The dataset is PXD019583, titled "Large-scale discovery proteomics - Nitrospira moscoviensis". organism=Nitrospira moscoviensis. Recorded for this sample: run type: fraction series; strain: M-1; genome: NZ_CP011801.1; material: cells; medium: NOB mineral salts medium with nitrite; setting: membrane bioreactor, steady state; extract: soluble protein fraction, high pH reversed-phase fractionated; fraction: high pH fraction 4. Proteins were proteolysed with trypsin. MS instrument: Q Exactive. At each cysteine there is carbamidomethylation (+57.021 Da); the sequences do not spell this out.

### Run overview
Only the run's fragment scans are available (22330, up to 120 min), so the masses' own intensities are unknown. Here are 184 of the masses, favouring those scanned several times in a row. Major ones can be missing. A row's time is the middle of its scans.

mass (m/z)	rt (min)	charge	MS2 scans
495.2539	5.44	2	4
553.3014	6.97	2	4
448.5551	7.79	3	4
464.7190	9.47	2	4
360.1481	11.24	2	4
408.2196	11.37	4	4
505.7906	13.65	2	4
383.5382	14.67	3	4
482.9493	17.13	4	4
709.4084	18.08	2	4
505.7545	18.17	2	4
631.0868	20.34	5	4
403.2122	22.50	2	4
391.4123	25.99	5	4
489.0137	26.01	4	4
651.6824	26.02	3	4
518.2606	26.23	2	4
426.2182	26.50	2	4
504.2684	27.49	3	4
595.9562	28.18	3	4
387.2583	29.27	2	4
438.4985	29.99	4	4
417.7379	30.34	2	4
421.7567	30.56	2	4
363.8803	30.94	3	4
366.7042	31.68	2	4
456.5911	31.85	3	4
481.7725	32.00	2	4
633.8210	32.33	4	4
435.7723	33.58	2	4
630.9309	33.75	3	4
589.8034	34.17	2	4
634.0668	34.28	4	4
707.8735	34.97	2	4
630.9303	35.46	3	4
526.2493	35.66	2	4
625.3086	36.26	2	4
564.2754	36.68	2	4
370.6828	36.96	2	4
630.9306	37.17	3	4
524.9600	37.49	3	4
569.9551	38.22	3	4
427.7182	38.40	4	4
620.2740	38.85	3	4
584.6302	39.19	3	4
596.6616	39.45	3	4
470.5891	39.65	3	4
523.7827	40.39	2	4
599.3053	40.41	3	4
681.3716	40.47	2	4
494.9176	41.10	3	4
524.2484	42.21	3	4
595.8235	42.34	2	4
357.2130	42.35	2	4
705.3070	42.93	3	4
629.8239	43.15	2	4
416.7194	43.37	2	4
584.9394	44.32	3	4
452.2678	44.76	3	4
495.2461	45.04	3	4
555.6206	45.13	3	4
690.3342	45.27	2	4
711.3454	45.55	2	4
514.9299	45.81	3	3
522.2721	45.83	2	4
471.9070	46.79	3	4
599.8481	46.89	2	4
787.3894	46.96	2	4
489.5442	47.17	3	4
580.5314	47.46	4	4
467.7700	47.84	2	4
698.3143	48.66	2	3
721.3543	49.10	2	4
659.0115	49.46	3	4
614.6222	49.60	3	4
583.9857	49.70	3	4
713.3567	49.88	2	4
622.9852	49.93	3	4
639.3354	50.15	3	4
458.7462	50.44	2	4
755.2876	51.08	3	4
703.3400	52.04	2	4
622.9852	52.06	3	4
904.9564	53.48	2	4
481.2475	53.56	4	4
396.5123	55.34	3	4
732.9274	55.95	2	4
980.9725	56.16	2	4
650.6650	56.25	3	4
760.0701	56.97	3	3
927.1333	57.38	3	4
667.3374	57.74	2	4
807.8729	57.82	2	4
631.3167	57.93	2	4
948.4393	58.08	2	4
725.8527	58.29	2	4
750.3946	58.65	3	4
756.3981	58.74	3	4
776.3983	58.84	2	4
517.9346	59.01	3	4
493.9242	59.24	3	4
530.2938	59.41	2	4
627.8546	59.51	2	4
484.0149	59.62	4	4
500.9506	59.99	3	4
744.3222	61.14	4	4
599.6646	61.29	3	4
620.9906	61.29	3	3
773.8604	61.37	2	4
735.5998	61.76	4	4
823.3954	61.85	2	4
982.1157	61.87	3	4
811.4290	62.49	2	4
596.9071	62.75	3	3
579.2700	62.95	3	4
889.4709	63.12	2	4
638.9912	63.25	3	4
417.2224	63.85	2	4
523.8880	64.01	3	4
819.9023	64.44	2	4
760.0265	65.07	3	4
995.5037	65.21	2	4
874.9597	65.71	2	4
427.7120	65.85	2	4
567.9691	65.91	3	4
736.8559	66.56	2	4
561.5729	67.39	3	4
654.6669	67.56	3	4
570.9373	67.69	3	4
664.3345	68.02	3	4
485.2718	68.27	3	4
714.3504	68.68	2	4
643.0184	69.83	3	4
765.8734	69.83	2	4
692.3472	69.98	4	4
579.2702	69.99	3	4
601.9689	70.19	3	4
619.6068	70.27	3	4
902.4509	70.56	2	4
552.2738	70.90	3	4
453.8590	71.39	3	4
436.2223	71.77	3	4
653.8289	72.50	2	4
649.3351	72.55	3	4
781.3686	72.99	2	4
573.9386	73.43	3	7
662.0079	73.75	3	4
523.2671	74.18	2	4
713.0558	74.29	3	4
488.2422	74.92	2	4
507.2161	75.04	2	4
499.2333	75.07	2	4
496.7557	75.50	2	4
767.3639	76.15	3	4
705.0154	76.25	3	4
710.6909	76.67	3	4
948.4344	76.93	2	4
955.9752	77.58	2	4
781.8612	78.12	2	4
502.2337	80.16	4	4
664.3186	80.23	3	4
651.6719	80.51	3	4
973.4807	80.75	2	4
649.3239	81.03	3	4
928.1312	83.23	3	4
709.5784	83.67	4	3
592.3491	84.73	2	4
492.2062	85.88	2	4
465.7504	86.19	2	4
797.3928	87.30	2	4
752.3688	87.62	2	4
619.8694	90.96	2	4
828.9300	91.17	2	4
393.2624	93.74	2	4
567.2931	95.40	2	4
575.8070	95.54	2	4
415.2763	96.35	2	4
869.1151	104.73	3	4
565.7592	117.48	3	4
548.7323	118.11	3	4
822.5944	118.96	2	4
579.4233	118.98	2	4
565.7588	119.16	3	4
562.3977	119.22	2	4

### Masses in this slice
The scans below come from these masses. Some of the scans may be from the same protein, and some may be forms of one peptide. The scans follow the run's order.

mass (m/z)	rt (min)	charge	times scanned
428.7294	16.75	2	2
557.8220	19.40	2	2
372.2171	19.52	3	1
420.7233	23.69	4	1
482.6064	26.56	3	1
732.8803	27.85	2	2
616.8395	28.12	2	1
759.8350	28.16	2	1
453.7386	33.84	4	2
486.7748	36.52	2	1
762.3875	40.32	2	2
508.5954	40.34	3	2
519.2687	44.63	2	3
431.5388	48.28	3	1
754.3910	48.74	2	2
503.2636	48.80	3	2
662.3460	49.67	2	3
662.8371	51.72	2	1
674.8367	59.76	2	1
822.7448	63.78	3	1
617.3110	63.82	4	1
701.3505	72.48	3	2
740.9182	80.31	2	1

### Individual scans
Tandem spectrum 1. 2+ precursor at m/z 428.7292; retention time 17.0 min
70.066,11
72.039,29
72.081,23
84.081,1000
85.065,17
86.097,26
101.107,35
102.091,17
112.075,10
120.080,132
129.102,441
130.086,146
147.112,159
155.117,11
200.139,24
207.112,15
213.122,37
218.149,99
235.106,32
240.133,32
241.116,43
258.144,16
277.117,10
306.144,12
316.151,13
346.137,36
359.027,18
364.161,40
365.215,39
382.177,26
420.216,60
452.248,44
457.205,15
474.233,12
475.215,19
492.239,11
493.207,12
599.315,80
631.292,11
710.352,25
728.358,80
Leading candidate: KEFSFAK (confident)
From: Rhamnogalacturonan lyase domain-containing protein (NITMOv2_3655, A0A0K2GHF5)
Peak annotations: 84.081 -> immonium K-NH3, 129.102 -> y1-H2O, 147.112 -> y1, 130.086 -> y1-NH3, 120.080 -> immonium F, 218.149 -> y2, 728.358 -> y6, 599.315 -> y5, 420.216 -> parent-NH3(2+), 452.248 -> y4, 241.116 -> b2-NH3, 364.161 -> internal-FSF-H2O, 365.215 -> y3, 101.107 -> a1, 240.133 -> b2-H2O, 382.177 -> internal-FSF, 710.352 -> b6, 200.139 -> y2-H2O, 475.215 -> b4-NH3, 258.144 -> b2, 474.233 -> b4-H2O, 306.144 -> internal-SFA, 492.239 -> b4

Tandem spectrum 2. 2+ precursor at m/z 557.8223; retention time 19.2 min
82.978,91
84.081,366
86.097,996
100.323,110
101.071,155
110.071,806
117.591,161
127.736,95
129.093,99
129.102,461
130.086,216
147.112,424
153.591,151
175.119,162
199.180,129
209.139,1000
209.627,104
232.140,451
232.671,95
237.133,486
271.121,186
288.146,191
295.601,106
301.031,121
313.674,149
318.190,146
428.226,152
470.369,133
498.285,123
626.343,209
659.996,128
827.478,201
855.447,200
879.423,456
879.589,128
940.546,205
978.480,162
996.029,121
Leading candidate: MRPLQQTIK (confident)
From: HicB-like antitoxin of toxin-antitoxin system domain-containing protein (NITMOv2_4787, A0A0K2GJM5)
Peak annotations: 86.097 -> immonium L/I, 129.102 -> y1-H2O, 147.112 -> y1, 84.081 -> immonium K-NH3, 130.086 -> y1-NH3, 626.343 -> b5, 855.447 -> b7, 288.146 -> b2, 271.121 -> b2-NH3, 101.071 -> immonium Q, 428.226 -> b7(2+), 313.674 -> b5(2+), 498.285 -> b4

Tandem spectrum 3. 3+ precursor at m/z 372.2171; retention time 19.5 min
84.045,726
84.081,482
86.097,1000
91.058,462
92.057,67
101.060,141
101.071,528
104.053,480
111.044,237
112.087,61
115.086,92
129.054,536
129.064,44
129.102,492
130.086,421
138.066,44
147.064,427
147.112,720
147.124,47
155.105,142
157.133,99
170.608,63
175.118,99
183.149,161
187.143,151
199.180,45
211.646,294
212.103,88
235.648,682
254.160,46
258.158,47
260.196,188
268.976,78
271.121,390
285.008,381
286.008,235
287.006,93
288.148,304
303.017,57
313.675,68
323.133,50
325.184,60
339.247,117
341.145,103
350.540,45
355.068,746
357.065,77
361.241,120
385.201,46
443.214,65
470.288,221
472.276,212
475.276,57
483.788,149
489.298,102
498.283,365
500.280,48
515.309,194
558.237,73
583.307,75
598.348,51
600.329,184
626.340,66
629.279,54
The same neutral mass as scan 2, at another charge and at about the same time. Shared peaks include scan 2's b2, b4, b5, b5(2+) and y1.
Leading candidate: MRPLQQTIK (confident)
From: HicB-like antitoxin of toxin-antitoxin system domain-containing protein (NITMOv2_4787, A0A0K2GJM5)
Peak annotations: 86.097 -> immonium L/I, 84.045 -> immonium Q-NH3, 147.112 -> y1, 101.071 -> immonium Q, 129.102 -> y1-H2O, 84.081 -> immonium K-NH3, 104.053 -> immonium M, 130.086 -> y1-NH3, 271.121 -> b2-NH3, 498.283 -> b4, 288.148 -> b2, 470.288 -> a4, 472.276 -> y4-NH3, 260.196 -> y2, 600.329 -> y5-NH3, 483.788 -> y8-NH3(2+), 361.241 -> y3, 489.298 -> y4, 313.675 -> b5(2+), 626.340 -> b5, 112.087 -> immonium R-NH3, 598.348 -> a5, 385.201 -> b3

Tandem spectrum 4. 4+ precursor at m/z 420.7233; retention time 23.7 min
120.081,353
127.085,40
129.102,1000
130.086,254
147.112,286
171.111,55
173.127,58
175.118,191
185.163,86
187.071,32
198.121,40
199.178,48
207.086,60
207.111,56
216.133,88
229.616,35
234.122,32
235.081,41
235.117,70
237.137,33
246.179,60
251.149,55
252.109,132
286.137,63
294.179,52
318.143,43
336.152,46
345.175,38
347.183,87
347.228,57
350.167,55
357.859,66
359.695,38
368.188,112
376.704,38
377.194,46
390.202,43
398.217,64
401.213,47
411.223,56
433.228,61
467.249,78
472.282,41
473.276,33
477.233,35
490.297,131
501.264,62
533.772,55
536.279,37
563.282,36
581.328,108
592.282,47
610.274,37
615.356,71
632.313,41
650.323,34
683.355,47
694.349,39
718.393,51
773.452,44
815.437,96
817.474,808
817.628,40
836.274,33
Leading candidate: SKEGVLHNPHSFTVK (confident)
From: Rhamnogalacturonan lyase domain-containing protein (NITMOv2_3655, A0A0K2GHF5)
Peak annotations: 129.102 -> y1-H2O, 120.081 -> immonium F, 147.112 -> y1, 130.086 -> y1-NH3, 581.328 -> y5, 815.437 -> y7, 216.133 -> b2, 286.137 -> internal-EGV, 501.264 -> b5, 433.228 -> b8(2+), 246.179 -> y2, 347.228 -> y3, 533.772 -> y9(2+), 336.152 -> internal-SFT, 318.143 -> internal-SFT-H2O, 198.121 -> b2-H2O, 345.175 -> b3, 359.695 -> y6(2+)

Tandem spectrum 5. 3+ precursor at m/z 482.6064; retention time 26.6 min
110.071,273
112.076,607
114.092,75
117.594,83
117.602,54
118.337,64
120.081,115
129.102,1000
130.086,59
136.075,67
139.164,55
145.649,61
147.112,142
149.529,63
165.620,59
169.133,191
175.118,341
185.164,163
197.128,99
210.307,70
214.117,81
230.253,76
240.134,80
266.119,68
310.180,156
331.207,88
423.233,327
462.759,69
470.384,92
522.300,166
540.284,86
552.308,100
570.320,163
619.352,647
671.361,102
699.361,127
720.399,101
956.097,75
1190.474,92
Leading candidate: KGDK[Formyl]LEKPVTFR (possible); K[Formyl]GDKLEKPVTFR (unlikely); [Formyl]-KGDKLEKPVTFR (unlikely)
From: Rhamnogalacturonan lyase domain-containing protein (NITMOv2_3655, A0A0K2GHF5)
Peak annotations for the first candidate: 619.352 -> y5, 175.118 -> y1, 423.233 -> y3, 522.300 -> y4, 570.320 -> b5, 310.180 -> y5(2+), 699.361 -> b6, 120.081 -> immonium F, 552.308 -> b5-H2O, 462.759 -> b8(2+)

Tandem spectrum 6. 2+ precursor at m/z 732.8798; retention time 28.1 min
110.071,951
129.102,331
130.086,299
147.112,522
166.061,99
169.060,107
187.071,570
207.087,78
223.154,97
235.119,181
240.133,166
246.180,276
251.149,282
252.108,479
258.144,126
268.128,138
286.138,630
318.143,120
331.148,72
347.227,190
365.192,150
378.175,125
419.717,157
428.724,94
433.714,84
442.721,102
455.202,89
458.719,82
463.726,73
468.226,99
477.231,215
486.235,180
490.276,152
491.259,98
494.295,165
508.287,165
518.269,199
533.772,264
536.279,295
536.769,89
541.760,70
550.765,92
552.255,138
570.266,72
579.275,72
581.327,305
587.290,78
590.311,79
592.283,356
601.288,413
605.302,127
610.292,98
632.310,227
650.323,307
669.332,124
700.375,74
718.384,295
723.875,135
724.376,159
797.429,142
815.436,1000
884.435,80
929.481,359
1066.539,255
Against scan 4, this peptide measures about 215.12 Da lighter. Recurring here: that scan's y1, y2, y3, y5, y7 and y9(2+). Shifted by that mass: scan 4's b5 to 286.138 (b3 here).
Leading candidate: EGVLHNPHSFTVK (confident)
From: Rhamnogalacturonan lyase domain-containing protein (NITMOv2_3655, A0A0K2GHF5)
Peak annotations: 815.436 -> y7, 110.071 -> immonium H, 286.138 -> b3, 187.071 -> b2, 147.112 -> y1, 252.108 -> internal-HN, 601.288 -> b11-H2O(2+), 929.481 -> y8, 129.102 -> y1-H2O, 650.323 -> b6, 581.327 -> y5, 130.086 -> y1-NH3, 718.384 -> y6, 536.279 -> b5, 251.149 -> internal-LH, 246.180 -> y2, 533.772 -> y9(2+), 1066.539 -> y9, 632.310 -> b6-H2O, 477.231 -> b9-H2O(2+), 518.269 -> b5-H2O, 347.227 -> y3, 235.119 -> internal-PH, 486.235 -> b9(2+), 494.295 -> y4, 508.287 -> a5, 724.376 -> parent-H2O(2+) 13C, 365.192 -> internal-LHN, 797.429 -> y7-H2O, 268.128 -> b3-H2O, 723.875 -> parent-H2O(2+), 258.144 -> a3, 669.332 -> internal-PHSFTV, 169.060 -> b2-H2O, 442.721 -> b8(2+), 610.292 -> b11(2+), 223.154 -> internal-LH-CO, 550.765 -> b10-H2O(2+), 433.714 -> b8-H2O(2+), 884.435 -> b8, 590.311 -> y10(2+), 700.375 -> y6-H2O, 570.266 -> internal-PHSFT

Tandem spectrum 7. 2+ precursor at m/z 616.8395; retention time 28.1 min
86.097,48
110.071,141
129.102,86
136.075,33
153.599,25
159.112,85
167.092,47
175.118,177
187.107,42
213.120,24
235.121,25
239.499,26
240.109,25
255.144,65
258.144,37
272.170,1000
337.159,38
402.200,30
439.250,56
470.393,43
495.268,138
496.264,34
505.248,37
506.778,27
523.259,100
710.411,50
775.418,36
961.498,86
Leading candidate: SVAAGHPLIDPR (probable)
From: Transcriptional regulatory protein DevR (DosR) (devR, A0A0K2G7M3)
Peak annotations: 272.170 -> y2, 175.118 -> y1, 110.071 -> immonium H, 495.268 -> a6, 523.259 -> b6, 961.498 -> b10, 159.112 -> a2, 255.144 -> y2-NH3, 439.250 -> internal-PLID, 710.411 -> y6, 86.097 -> immonium L/I, 187.107 -> b2, 337.159 -> internal-AAGH, 258.144 -> b3, 505.248 -> b6-H2O

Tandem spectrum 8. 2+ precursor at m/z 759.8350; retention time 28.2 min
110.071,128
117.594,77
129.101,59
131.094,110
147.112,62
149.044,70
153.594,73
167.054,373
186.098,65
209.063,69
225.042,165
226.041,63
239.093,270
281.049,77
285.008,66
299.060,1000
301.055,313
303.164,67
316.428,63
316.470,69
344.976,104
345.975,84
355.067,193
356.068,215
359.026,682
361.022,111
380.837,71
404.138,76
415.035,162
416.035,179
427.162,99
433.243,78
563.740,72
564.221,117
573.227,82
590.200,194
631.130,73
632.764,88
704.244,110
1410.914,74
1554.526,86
Leading candidate: none found

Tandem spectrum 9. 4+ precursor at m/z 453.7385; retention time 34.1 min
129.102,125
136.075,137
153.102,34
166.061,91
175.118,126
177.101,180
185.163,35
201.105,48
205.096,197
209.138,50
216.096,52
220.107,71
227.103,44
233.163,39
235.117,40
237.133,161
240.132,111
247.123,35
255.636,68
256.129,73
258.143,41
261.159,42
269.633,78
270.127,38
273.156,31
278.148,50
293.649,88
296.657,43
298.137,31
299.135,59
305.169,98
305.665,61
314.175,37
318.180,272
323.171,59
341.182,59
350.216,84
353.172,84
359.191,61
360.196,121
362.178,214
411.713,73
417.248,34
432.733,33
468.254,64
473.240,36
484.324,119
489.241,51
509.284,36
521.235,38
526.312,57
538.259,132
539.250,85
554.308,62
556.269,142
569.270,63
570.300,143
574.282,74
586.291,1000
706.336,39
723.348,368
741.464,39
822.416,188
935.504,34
Leading candidate: EKTNTVGFIVHPEANR (confident)
From: Large ribosomal subunit protein uL23 (rplW, A0A0K2G9I7)
Peak annotations: 586.291 -> y5, 723.348 -> y6, 318.180 -> internal-GFI, 362.178 -> y6(2+), 205.096 -> internal-GF, 822.416 -> y7, 177.101 -> internal-GF-CO, 237.133 -> internal-VH, 570.300 -> y10(2+), 556.269 -> b5-H2O, 175.118 -> y1, 360.196 -> y3, 240.132 -> b2-H2O, 293.649 -> y5(2+), 353.172 -> y6-H2O(2+), 350.216 -> internal-IVH, 574.282 -> b5, 411.713 -> y7(2+), 468.254 -> y8(2+), 569.270 -> y5-NH3, 359.191 -> b3, 341.182 -> b3-H2O, 216.096 -> internal-TN, 489.241 -> y4, 209.138 -> internal-VH-CO, 227.103 -> internal-PE, 261.159 -> internal-FI, 258.143 -> b2, 235.117 -> internal-HP, 233.163 -> internal-FI-CO, 473.240 -> b4, 935.504 -> y8, 417.248 -> internal-VGFI, 298.137 -> internal-PEA

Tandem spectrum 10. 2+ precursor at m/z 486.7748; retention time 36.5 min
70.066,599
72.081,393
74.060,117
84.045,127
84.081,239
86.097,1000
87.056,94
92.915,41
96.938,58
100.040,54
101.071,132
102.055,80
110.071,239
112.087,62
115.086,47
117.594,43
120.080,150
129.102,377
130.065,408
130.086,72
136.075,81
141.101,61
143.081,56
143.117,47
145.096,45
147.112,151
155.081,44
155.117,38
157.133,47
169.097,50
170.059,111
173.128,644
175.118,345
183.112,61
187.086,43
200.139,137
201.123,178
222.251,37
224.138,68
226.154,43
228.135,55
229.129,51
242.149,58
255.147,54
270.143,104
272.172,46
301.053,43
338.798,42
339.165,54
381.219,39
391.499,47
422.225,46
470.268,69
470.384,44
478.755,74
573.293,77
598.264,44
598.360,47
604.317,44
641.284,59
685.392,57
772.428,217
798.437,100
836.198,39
Leading candidate: SLSSLPNVR (probable)
From: Fe2OG dioxygenase domain-containing protein (NITMOv2_3669, A0A0K2GGJ4)
Peak annotations: 86.097 -> immonium L/I, 173.128 -> a2, 70.066 -> immonium P, 72.081 -> immonium V, 175.118 -> y1, 772.428 -> y7, 201.123 -> b2, 270.143 -> b3-H2O, 798.437 -> b8, 87.056 -> immonium N, 470.268 -> b5-H2O, 112.087 -> immonium R-NH3, 183.112 -> b2-H2O, 685.392 -> y6, 598.360 -> y5

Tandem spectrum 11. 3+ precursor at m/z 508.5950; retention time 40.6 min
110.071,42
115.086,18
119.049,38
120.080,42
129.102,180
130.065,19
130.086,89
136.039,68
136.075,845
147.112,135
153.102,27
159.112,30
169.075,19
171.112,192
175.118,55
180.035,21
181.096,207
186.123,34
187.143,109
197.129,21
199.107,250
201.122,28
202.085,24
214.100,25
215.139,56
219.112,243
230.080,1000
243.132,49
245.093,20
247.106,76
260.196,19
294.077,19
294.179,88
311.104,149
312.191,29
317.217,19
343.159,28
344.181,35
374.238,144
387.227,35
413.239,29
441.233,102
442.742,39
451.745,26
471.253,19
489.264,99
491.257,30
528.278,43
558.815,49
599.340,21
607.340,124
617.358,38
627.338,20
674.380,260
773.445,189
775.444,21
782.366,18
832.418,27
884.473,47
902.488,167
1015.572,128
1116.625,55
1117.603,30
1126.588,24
Leading candidate: YM[Oxidation]PTIEVGKDGGLK (confident)
From: Rhamnogalacturonan lyase domain-containing protein (NITMOv2_3655, A0A0K2GHF5)
Peak annotations: 136.075 -> immonium Y, 674.380 -> y7, 199.107 -> internal-PT, 181.096 -> internal-PT-H2O, 171.112 -> internal-GL, 773.445 -> y8, 129.102 -> y1-H2O, 902.488 -> y9, 311.104 -> b2, 374.238 -> y4, 147.112 -> y1, 1015.572 -> y10, 607.340 -> y12(2+), 187.143 -> internal-TI-CO, 441.233 -> internal-PTIE, 489.264 -> y5, 130.086 -> y1-NH3, 294.179 -> internal-PTI-H2O, 247.106 -> b2-CH4SO, 215.139 -> internal-TI, 1116.625 -> y11, 558.815 -> y11(2+), 243.132 -> internal-IE, 884.473 -> y9-H2O, 442.742 -> y9-H2O(2+), 617.358 -> y6, 344.181 -> internal-TIE, 387.227 -> y8(2+), 186.123 -> internal-GK, 159.112 -> y3(2+), 312.191 -> internal-PTI, 343.159 -> internal-DGGL, 451.745 -> y9(2+), 197.129 -> internal-TI-H2O, 245.093 -> internal-M[Oxidation]P, 317.217 -> y3, 471.253 -> y5-H2O, 260.196 -> y2

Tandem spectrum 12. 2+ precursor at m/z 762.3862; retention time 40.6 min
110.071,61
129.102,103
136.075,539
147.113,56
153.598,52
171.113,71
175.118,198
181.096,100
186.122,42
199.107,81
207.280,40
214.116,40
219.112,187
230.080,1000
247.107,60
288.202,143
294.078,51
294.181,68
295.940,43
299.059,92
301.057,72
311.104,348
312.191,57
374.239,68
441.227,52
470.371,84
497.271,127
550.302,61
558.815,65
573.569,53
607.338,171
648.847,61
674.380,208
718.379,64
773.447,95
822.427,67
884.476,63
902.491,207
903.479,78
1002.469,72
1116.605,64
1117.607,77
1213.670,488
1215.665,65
The same neutral mass as scan 11, at another charge and at about the same time. Shared peaks include scan 11's y1, y4, y7, y8, y9, y11, y11(2+) and y12(2+).
Leading candidate: YM[Oxidation]PTIEVGKDGGLK (confident)
From: Rhamnogalacturonan lyase domain-containing protein (NITMOv2_3655, A0A0K2GHF5)
Peak annotations: 136.075 -> immonium Y, 1213.670 -> y12, 311.104 -> b2, 674.380 -> y7, 902.491 -> y9, 607.338 -> y12(2+), 129.102 -> y1-H2O, 181.096 -> internal-PT-H2O, 773.447 -> y8, 199.107 -> internal-PT, 1117.607 -> y11 13C, 171.113 -> internal-GL, 294.181 -> internal-PTI-H2O, 374.239 -> y4, 558.815 -> y11(2+), 1116.605 -> y11, 884.476 -> y9-H2O, 550.302 -> y11-NH3(2+), 247.107 -> b2-CH4SO, 312.191 -> internal-PTI, 147.113 -> y1, 186.122 -> internal-GK

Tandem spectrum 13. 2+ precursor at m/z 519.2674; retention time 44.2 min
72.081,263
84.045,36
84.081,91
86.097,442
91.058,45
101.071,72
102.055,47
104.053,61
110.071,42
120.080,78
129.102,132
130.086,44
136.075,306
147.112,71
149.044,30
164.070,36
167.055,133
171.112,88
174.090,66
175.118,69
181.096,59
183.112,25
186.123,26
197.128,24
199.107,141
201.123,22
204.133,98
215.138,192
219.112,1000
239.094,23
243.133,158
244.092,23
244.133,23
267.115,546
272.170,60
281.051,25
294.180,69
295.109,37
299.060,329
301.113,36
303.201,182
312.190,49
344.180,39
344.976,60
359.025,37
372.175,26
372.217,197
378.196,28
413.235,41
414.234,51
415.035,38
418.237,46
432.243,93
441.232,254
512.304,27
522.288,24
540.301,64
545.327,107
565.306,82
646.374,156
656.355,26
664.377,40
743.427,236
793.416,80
Leading candidate: YMPTIEVGK (confident)
From: Rhamnogalacturonan lyase domain-containing protein (NITMOv2_3655, A0A0K2GHF5)
Peak annotations: 267.115 -> a2, 86.097 -> immonium L/I, 136.075 -> immonium Y, 72.081 -> immonium V, 441.232 -> internal-PTIE, 743.427 -> y7, 372.217 -> y7(2+), 215.138 -> internal-TI, 303.201 -> y3, 243.133 -> internal-IE, 646.374 -> y6, 199.107 -> internal-PT, 129.102 -> y1-H2O, 545.327 -> y5, 204.133 -> y2, 432.243 -> y4, 84.081 -> immonium K-NH3, 171.112 -> internal-PT-CO, 147.112 -> y1, 294.180 -> internal-PTI-H2O, 540.301 -> internal-PTIEV, 104.053 -> immonium M, 181.096 -> internal-PT-H2O, 414.234 -> y4-H2O, 312.190 -> internal-PTI, 102.055 -> immonium E, 130.086 -> y1-NH3, 344.180 -> internal-TIE, 295.109 -> b2, 84.045 -> immonium E-H2O, 186.123 -> y2-H2O, 197.128 -> internal-TI-H2O

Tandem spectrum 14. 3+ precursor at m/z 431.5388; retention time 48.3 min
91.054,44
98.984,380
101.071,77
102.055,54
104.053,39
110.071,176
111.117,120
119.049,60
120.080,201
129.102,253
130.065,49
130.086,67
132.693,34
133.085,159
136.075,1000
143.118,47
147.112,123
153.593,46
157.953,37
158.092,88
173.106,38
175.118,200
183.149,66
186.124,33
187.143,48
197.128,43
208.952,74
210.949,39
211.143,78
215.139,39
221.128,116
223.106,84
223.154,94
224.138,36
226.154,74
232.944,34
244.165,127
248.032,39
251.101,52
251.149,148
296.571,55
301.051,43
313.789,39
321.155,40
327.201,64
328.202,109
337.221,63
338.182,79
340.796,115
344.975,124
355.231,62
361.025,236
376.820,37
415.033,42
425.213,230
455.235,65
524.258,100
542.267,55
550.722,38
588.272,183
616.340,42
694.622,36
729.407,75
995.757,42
Leading candidate: HLGFSYYSYR (confident)
From: Fe2OG dioxygenase domain-containing protein (NITMOv2_3669, A0A0K2GGJ4)
Peak annotations: 136.075 -> immonium Y, 425.213 -> y3, 120.080 -> immonium F, 175.118 -> y1, 588.272 -> y4, 110.071 -> immonium H, 251.149 -> b2, 524.258 -> b5-H2O, 223.154 -> a2, 158.092 -> y1-NH3, 223.106 -> internal-SY-CO, 338.182 -> y2, 455.235 -> b4, 542.267 -> b5, 251.101 -> internal-SY, 321.155 -> y2-NH3

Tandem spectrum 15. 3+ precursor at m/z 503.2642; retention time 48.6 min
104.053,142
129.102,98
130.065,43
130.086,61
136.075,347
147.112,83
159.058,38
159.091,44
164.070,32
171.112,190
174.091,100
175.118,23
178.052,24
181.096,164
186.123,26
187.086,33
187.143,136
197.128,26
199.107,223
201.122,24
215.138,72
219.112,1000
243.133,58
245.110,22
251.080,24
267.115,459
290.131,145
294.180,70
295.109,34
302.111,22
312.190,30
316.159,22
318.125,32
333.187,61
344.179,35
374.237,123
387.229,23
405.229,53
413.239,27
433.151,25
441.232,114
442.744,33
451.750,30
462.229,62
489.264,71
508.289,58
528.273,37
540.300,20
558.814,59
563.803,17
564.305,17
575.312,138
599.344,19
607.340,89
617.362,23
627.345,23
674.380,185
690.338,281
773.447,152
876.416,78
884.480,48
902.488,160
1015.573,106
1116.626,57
Relative to scan 12, the neutral mass is about 15.99 Da lighter. The peaks in common include that scan's y1, y4, y7, y8, y9, y11, y11(2+) and y12(2+). Shifted by that mass: scan 12's b2 to 295.109.
Leading candidate: YMPTIEVGKDGGLK (confident)
From: Rhamnogalacturonan lyase domain-containing protein (NITMOv2_3655, A0A0K2GHF5)
Peak annotations: 267.115 -> a2, 136.075 -> immonium Y, 674.380 -> y7, 902.488 -> y9, 773.447 -> y8, 104.053 -> immonium M, 374.237 -> y4, 441.232 -> internal-PTIE, 1015.573 -> y10, 129.102 -> y1-H2O, 607.340 -> y12(2+), 147.112 -> y1, 489.264 -> y5, 294.180 -> internal-PTI-H2O, 130.086 -> y1-NH3, 558.814 -> y11(2+), 508.289 -> y10(2+), 1116.626 -> y11, 405.229 -> y12(3+), 884.480 -> y9-H2O, 344.179 -> internal-TIE, 295.109 -> b2, 442.744 -> y9-H2O(2+), 312.190 -> internal-PTI, 451.750 -> y9(2+), 387.229 -> y8(2+), 617.362 -> y6, 540.300 -> internal-PTIEV, 599.344 -> y6-H2O
Probably co-isolated: MWDIETGR, charge 2, m/z 504.23; its peaks: 175.118 -> y1, 318.125 -> b2, 333.187 -> y3, 433.151 -> b3, 462.229 -> y4, 575.312 -> y5, 690.338 -> y6, 876.416 -> y7

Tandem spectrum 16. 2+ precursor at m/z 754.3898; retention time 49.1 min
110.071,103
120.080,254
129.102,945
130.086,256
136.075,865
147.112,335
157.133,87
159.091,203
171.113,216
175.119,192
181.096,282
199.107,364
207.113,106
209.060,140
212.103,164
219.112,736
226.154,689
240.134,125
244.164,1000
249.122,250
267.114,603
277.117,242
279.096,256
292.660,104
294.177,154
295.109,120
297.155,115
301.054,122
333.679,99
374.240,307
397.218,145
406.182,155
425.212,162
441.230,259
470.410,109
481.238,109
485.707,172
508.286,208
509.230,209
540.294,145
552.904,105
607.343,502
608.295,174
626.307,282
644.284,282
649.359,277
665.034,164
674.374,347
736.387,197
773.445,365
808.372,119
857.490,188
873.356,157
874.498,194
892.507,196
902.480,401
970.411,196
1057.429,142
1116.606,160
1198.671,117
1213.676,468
The same neutral mass as scan 15, in a different charge state and at about the same time. Recurring here: that scan's y1, y4, y7, y8, y9, y10(2+), y11 and y12(2+).
Leading candidate: YMPTIEVGKDGGLK (confident)
From: Rhamnogalacturonan lyase domain-containing protein (NITMOv2_3655, A0A0K2GHF5)
Peak annotations: 129.102 -> y1-H2O, 136.075 -> immonium Y, 267.114 -> a2, 607.343 -> y12(2+), 1213.676 -> y12, 902.480 -> y9, 773.445 -> y8, 674.374 -> y7, 147.112 -> y1, 374.240 -> y4, 441.230 -> internal-PTIE, 130.086 -> y1-NH3, 508.286 -> y10(2+), 1116.606 -> y11, 295.109 -> b2

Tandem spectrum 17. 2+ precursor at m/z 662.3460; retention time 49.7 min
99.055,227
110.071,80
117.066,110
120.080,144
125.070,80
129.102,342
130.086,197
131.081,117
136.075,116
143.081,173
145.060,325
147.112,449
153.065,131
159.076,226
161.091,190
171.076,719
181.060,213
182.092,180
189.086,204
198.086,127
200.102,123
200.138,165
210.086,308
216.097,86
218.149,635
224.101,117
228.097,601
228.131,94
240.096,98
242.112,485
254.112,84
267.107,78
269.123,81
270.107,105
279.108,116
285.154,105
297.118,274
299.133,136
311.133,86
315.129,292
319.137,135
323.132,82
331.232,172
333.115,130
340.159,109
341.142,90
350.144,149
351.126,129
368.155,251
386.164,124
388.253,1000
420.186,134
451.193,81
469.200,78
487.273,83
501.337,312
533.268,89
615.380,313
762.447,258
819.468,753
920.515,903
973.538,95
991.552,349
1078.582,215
Leading candidate: GSTSATGFNIGLAK (confident)
From: Rhamnogalacturonan lyase domain-containing protein (NITMOv2_3655, A0A0K2GHF5)
Peak annotations: 388.253 -> y4, 920.515 -> y9, 819.468 -> y8, 171.076 -> internal-ST-H2O, 218.149 -> y2, 228.097 -> b3-H2O, 147.112 -> y1, 991.552 -> y10, 129.102 -> y1-H2O, 145.060 -> b2, 615.380 -> y6, 501.337 -> y5, 315.129 -> b4-H2O, 762.447 -> y7, 159.076 -> internal-SA, 1078.582 -> y11, 189.086 -> internal-ST, 130.086 -> y1-NH3, 161.091 -> internal-ST-CO, 331.232 -> y3, 200.138 -> y2-H2O, 120.080 -> immonium F, 319.137 -> internal-GFN, 420.186 -> internal-TGFN, 386.164 -> b5-H2O, 131.081 -> internal-SA-CO, 117.066 -> a2, 285.154 -> internal-NIG, 973.538 -> y10-H2O, 487.273 -> y10-H2O(2+)

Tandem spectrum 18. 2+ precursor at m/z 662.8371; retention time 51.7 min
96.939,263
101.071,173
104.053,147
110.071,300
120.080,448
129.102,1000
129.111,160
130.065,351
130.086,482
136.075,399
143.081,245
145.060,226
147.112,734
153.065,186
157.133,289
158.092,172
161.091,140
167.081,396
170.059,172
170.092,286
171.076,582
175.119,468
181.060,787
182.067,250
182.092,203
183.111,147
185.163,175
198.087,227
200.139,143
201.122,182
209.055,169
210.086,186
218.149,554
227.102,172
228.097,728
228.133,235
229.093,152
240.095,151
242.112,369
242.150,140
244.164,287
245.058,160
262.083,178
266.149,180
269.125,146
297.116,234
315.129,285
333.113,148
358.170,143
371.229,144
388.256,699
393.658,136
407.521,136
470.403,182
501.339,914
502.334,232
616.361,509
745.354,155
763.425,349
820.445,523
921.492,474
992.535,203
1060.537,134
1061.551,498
Against scan 17, this peptide measures about 0.98 Da heavier. Recurring here: that scan's b2, y1, y2, y4 and y5. Shifted by that mass: that scan's y6 to 616.361, y7 to 763.425, y8 to 820.445, y9 to 921.492, y10 to 992.535.
Leading candidate: GSTSATGFN[Deamidated]IGLAK (confident)
From: Rhamnogalacturonan lyase domain-containing protein (NITMOv2_3655, A0A0K2GHF5)
Peak annotations: 129.102 -> y1-H2O, 501.339 -> y5, 147.112 -> y1, 228.097 -> b3-H2O, 388.256 -> y4, 218.149 -> y2, 820.445 -> y8, 616.361 -> y6, 1061.551 -> y11-H2O, 130.086 -> y1-NH3, 921.492 -> y9, 120.080 -> immonium F, 763.425 -> y7, 315.129 -> b4-H2O, 145.060 -> b2, 992.535 -> y10, 201.122 -> y2-NH3, 371.229 -> y4-NH3, 200.139 -> y2-H2O, 242.150 -> internal-GLA

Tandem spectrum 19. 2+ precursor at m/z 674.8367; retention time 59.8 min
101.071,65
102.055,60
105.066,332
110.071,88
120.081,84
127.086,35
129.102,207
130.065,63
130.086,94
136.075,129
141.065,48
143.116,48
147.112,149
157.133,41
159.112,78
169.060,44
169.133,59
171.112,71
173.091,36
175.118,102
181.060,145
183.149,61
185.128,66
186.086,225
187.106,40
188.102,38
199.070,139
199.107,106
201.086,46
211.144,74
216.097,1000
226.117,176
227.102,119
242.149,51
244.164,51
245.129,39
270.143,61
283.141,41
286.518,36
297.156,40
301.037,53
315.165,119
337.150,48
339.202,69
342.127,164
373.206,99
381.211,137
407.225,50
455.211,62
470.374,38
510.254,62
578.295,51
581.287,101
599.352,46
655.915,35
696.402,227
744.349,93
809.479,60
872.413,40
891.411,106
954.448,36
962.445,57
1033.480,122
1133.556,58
Leading candidate: SQVAAFYAESFK selected as M+1 (probable)
From: Transcriptional regulatory protein DevR (DosR) (devR, A0A0K2G7M3)
Peak annotations: 216.097 -> b2, 129.102 -> y1-H2O, 147.112 -> y1, 199.070 -> b2-NH3, 381.211 -> y3, 136.075 -> immonium Y, 1033.480 -> y9, 315.165 -> b3, 891.411 -> y7, 581.287 -> y5, 130.086 -> y1-NH3, 744.349 -> y6, 120.081 -> immonium F, 101.071 -> immonium Q, 510.254 -> y4, 102.055 -> immonium E, 962.445 -> y8, 242.149 -> internal-VAA, 297.156 -> b3-H2O, 188.102 -> a2

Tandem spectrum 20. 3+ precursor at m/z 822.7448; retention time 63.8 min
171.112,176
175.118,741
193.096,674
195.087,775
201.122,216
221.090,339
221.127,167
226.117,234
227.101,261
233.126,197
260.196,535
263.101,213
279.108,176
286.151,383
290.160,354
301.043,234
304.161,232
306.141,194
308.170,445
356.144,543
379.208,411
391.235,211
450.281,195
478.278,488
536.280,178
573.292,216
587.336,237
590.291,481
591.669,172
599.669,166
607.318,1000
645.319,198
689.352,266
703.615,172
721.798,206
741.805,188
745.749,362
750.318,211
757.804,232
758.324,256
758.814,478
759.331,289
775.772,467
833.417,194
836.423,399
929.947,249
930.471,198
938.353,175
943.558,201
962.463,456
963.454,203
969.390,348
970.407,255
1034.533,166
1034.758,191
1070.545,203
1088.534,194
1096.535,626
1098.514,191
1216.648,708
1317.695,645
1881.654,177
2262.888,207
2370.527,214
Leading candidate: HGIAVEPEEWTGSESLRPLTEK selected as M+1 (confident)
From: Phosphohistidine phosphatase SixA (NITMOv2_2101, A0A0K2GC44)
Peak annotations: 607.318 -> b6, 195.087 -> b2, 1216.648 -> y11, 1317.695 -> y12, 356.144 -> internal-EPE, 478.278 -> b5, 962.463 -> b9, 308.170 -> b3, 379.208 -> b4, 290.160 -> b3-H2O, 929.947 -> y16(2+), 587.336 -> y5, 304.161 -> b6(2+), 1070.545 -> y19-H2O(2+), 943.558 -> y8, 450.281 -> a5, 833.417 -> b8

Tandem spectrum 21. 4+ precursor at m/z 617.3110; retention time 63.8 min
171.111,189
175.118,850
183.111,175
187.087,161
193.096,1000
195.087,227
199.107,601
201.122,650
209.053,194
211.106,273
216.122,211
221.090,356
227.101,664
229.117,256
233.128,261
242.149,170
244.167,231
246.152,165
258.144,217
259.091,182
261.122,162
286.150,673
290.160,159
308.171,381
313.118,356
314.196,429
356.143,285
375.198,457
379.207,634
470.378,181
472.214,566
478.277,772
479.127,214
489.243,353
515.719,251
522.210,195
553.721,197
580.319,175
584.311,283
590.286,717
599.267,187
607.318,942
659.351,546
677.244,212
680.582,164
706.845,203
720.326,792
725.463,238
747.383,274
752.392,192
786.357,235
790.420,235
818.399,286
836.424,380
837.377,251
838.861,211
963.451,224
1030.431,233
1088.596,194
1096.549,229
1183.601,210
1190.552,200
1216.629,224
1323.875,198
Leading candidate: HGIAVEPEEWTGSESLRPLTEK selected as M+1 (probable)
From: Phosphohistidine phosphatase SixA (NITMOv2_2101, A0A0K2GC44)
Peak annotations: 607.318 -> b6, 478.277 -> b5, 379.207 -> b4, 659.351 -> y12(2+), 308.171 -> b3, 356.143 -> internal-EPE, 195.087 -> b2, 258.144 -> y2-H2O, 752.392 -> y13(2+), 580.319 -> y10(2+), 242.149 -> internal-GIA, 290.160 -> b3-H2O

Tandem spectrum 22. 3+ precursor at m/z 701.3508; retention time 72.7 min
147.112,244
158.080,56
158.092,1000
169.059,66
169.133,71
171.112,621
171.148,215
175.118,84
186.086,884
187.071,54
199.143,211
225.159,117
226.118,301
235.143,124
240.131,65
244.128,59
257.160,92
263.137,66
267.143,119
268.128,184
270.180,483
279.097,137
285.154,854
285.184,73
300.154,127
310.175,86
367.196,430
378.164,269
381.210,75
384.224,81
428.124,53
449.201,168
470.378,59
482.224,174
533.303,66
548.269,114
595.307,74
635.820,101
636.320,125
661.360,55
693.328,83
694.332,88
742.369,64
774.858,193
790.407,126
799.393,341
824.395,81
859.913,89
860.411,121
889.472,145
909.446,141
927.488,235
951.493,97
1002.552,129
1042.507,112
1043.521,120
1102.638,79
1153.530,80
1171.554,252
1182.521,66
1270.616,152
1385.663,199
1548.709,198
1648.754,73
Leading candidate: NAVVAVYDVEDKGFIDGYK (confident)
From: Rhamnogalacturonan lyase domain-containing protein (NITMOv2_3655, A0A0K2GHF5)
Peak annotations: 158.092 -> a2, 186.086 -> b2, 285.154 -> b3, 171.112 -> internal-AV, 270.180 -> internal-AVV, 367.196 -> y3, 799.393 -> y7, 378.164 -> internal-VYD, 1171.554 -> y10, 147.112 -> y1, 927.488 -> y8, 171.148 -> internal-VV-CO, 199.143 -> internal-VV, 1385.663 -> y12, 1548.709 -> y13, 774.858 -> y13(2+), 268.128 -> b3-NH3, 482.224 -> y4, 449.201 -> internal-AVYD, 1270.616 -> y11, 909.446 -> y16(2+), 279.097 -> internal-YD, 636.320 -> y11(2+) 13C, 235.143 -> internal-VY-CO, 860.411 -> y15(2+) 13C, 267.143 -> b3-H2O, 1042.507 -> y9, 635.820 -> y11(2+), 257.160 -> a3, 859.913 -> y15(2+), 310.175 -> y2, 693.328 -> y12(2+), 824.395 -> y14(2+), 384.224 -> b4, 1153.530 -> y10-H2O, 595.307 -> y5, 263.137 -> internal-VY, 169.059 -> b2-NH3, 742.369 -> y6, 244.128 -> internal-DK
Probably co-isolated: EGIVLVEQALSSR, charge 2, m/z 700.89; its peaks: 175.118 -> y1, 187.071 -> b2, 300.154 -> b3, 533.303 -> y5, 661.360 -> y6, 790.407 -> y7, 889.472 -> y8, 1002.552 -> y9

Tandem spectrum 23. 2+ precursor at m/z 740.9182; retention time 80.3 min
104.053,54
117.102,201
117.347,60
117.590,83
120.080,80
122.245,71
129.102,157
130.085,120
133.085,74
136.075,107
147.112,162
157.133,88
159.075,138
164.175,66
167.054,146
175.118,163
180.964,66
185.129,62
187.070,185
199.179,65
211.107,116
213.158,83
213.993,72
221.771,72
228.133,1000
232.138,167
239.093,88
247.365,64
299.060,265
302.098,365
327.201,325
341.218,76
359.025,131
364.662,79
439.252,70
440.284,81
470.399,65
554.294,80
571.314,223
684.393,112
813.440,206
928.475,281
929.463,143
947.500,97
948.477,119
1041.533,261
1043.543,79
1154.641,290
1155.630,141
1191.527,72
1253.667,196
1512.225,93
Leading candidate: VQVLLDELPLEGR (confident)
From: Methyltransferase domain-containing protein (NITMOv2_0684, A0A0K2G861)
Peak annotations: 228.133 -> b2, 327.201 -> b3, 1154.641 -> y10, 928.475 -> y8, 1041.533 -> y9, 571.314 -> y5, 813.440 -> y7, 232.138 -> y2, 175.118 -> y1, 211.107 -> b2-NH3, 684.393 -> y6, 440.284 -> b4, 554.294 -> y5-NH3, 341.218 -> internal-QVL

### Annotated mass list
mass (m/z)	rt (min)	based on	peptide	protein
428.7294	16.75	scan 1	KEFSFAK	Rhamnogalacturonan lyase domain-containing protein (A0A0K2GHF5)
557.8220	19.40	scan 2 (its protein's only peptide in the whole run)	MRPLQQTIK	HicB-like antitoxin of toxin-antitoxin system domain-containing protein (A0A0K2GJM5) (rests on one peptide)
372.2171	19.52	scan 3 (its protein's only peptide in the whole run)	MRPLQQTIK	HicB-like antitoxin of toxin-antitoxin system domain-containing protein (A0A0K2GJM5) (rests on one peptide)
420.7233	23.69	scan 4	SKEGVLHNPHSFTVK	Rhamnogalacturonan lyase domain-containing protein (A0A0K2GHF5)
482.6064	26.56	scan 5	KGDK[Formyl]LEKPVTFR (site uncertain)	Rhamnogalacturonan lyase domain-containing protein (A0A0K2GHF5)
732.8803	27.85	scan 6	EGVLHNPHSFTVK	Rhamnogalacturonan lyase domain-containing protein (A0A0K2GHF5)
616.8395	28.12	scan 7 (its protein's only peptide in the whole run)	SVAAGHPLIDPR	devR (rests on one peptide)
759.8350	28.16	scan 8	unknown	-
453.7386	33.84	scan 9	EKTNTVGFIVHPEANR	rplW
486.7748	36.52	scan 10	SLSSLPNVR	Fe2OG dioxygenase domain-containing protein (A0A0K2GGJ4)
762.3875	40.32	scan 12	YM[Oxidation]PTIEVGKDGGLK	Rhamnogalacturonan lyase domain-containing protein (A0A0K2GHF5)
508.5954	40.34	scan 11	YM[Oxidation]PTIEVGKDGGLK	Rhamnogalacturonan lyase domain-containing protein (A0A0K2GHF5)
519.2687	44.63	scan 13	YMPTIEVGK	Rhamnogalacturonan lyase domain-containing protein (A0A0K2GHF5)
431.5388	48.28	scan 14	HLGFSYYSYR	Fe2OG dioxygenase domain-containing protein (A0A0K2GGJ4)
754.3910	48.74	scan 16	YMPTIEVGKDGGLK	Rhamnogalacturonan lyase domain-containing protein (A0A0K2GHF5)
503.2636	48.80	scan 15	YMPTIEVGKDGGLK	Rhamnogalacturonan lyase domain-containing protein (A0A0K2GHF5)
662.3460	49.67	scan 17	GSTSATGFNIGLAK	Rhamnogalacturonan lyase domain-containing protein (A0A0K2GHF5)
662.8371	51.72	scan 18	GSTSATGFN[Deamidated]IGLAK	Rhamnogalacturonan lyase domain-containing protein (A0A0K2GHF5)
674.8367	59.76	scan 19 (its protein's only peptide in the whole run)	SQVAAFYAESFK selected as M+1	devR (rests on one peptide)
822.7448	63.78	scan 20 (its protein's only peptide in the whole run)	HGIAVEPEEWTGSESLRPLTEK selected as M+1	Phosphohistidine phosphatase SixA (A0A0K2GC44) (rests on one peptide)
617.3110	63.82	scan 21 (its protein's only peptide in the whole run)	HGIAVEPEEWTGSESLRPLTEK selected as M+1	Phosphohistidine phosphatase SixA (A0A0K2GC44) (rests on one peptide)
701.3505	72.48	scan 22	NAVVAVYDVEDKGFIDGYK	Rhamnogalacturonan lyase domain-containing protein (A0A0K2GHF5)
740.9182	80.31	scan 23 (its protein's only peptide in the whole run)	VQVLLDELPLEGR	Methyltransferase domain-containing protein (A0A0K2G861) (rests on one peptide)

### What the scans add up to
- Scans 1, 4, 5, 6, 11, 12, 13, 15, 16, 17, 18 and 22: 8 peptides of Rhamnogalacturonan lyase domain-containing protein (NITMOv2_3655, A0A0K2GHF5). These scans cover residues 43-49, 71-103 and 141-181 of its 265 residues.
- Scans 7 and 19: 2 peptides of Transcriptional regulatory protein DevR (DosR) (devR, A0A0K2G7M3). These scans cover residues 124-135 and 207-218 of its 227 residues.
- Scans 10 and 14: 2 peptides of Fe2OG dioxygenase domain-containing protein (NITMOv2_3669, A0A0K2GGJ4). These scans cover residues 53-61 and 106-115 of its 227 residues.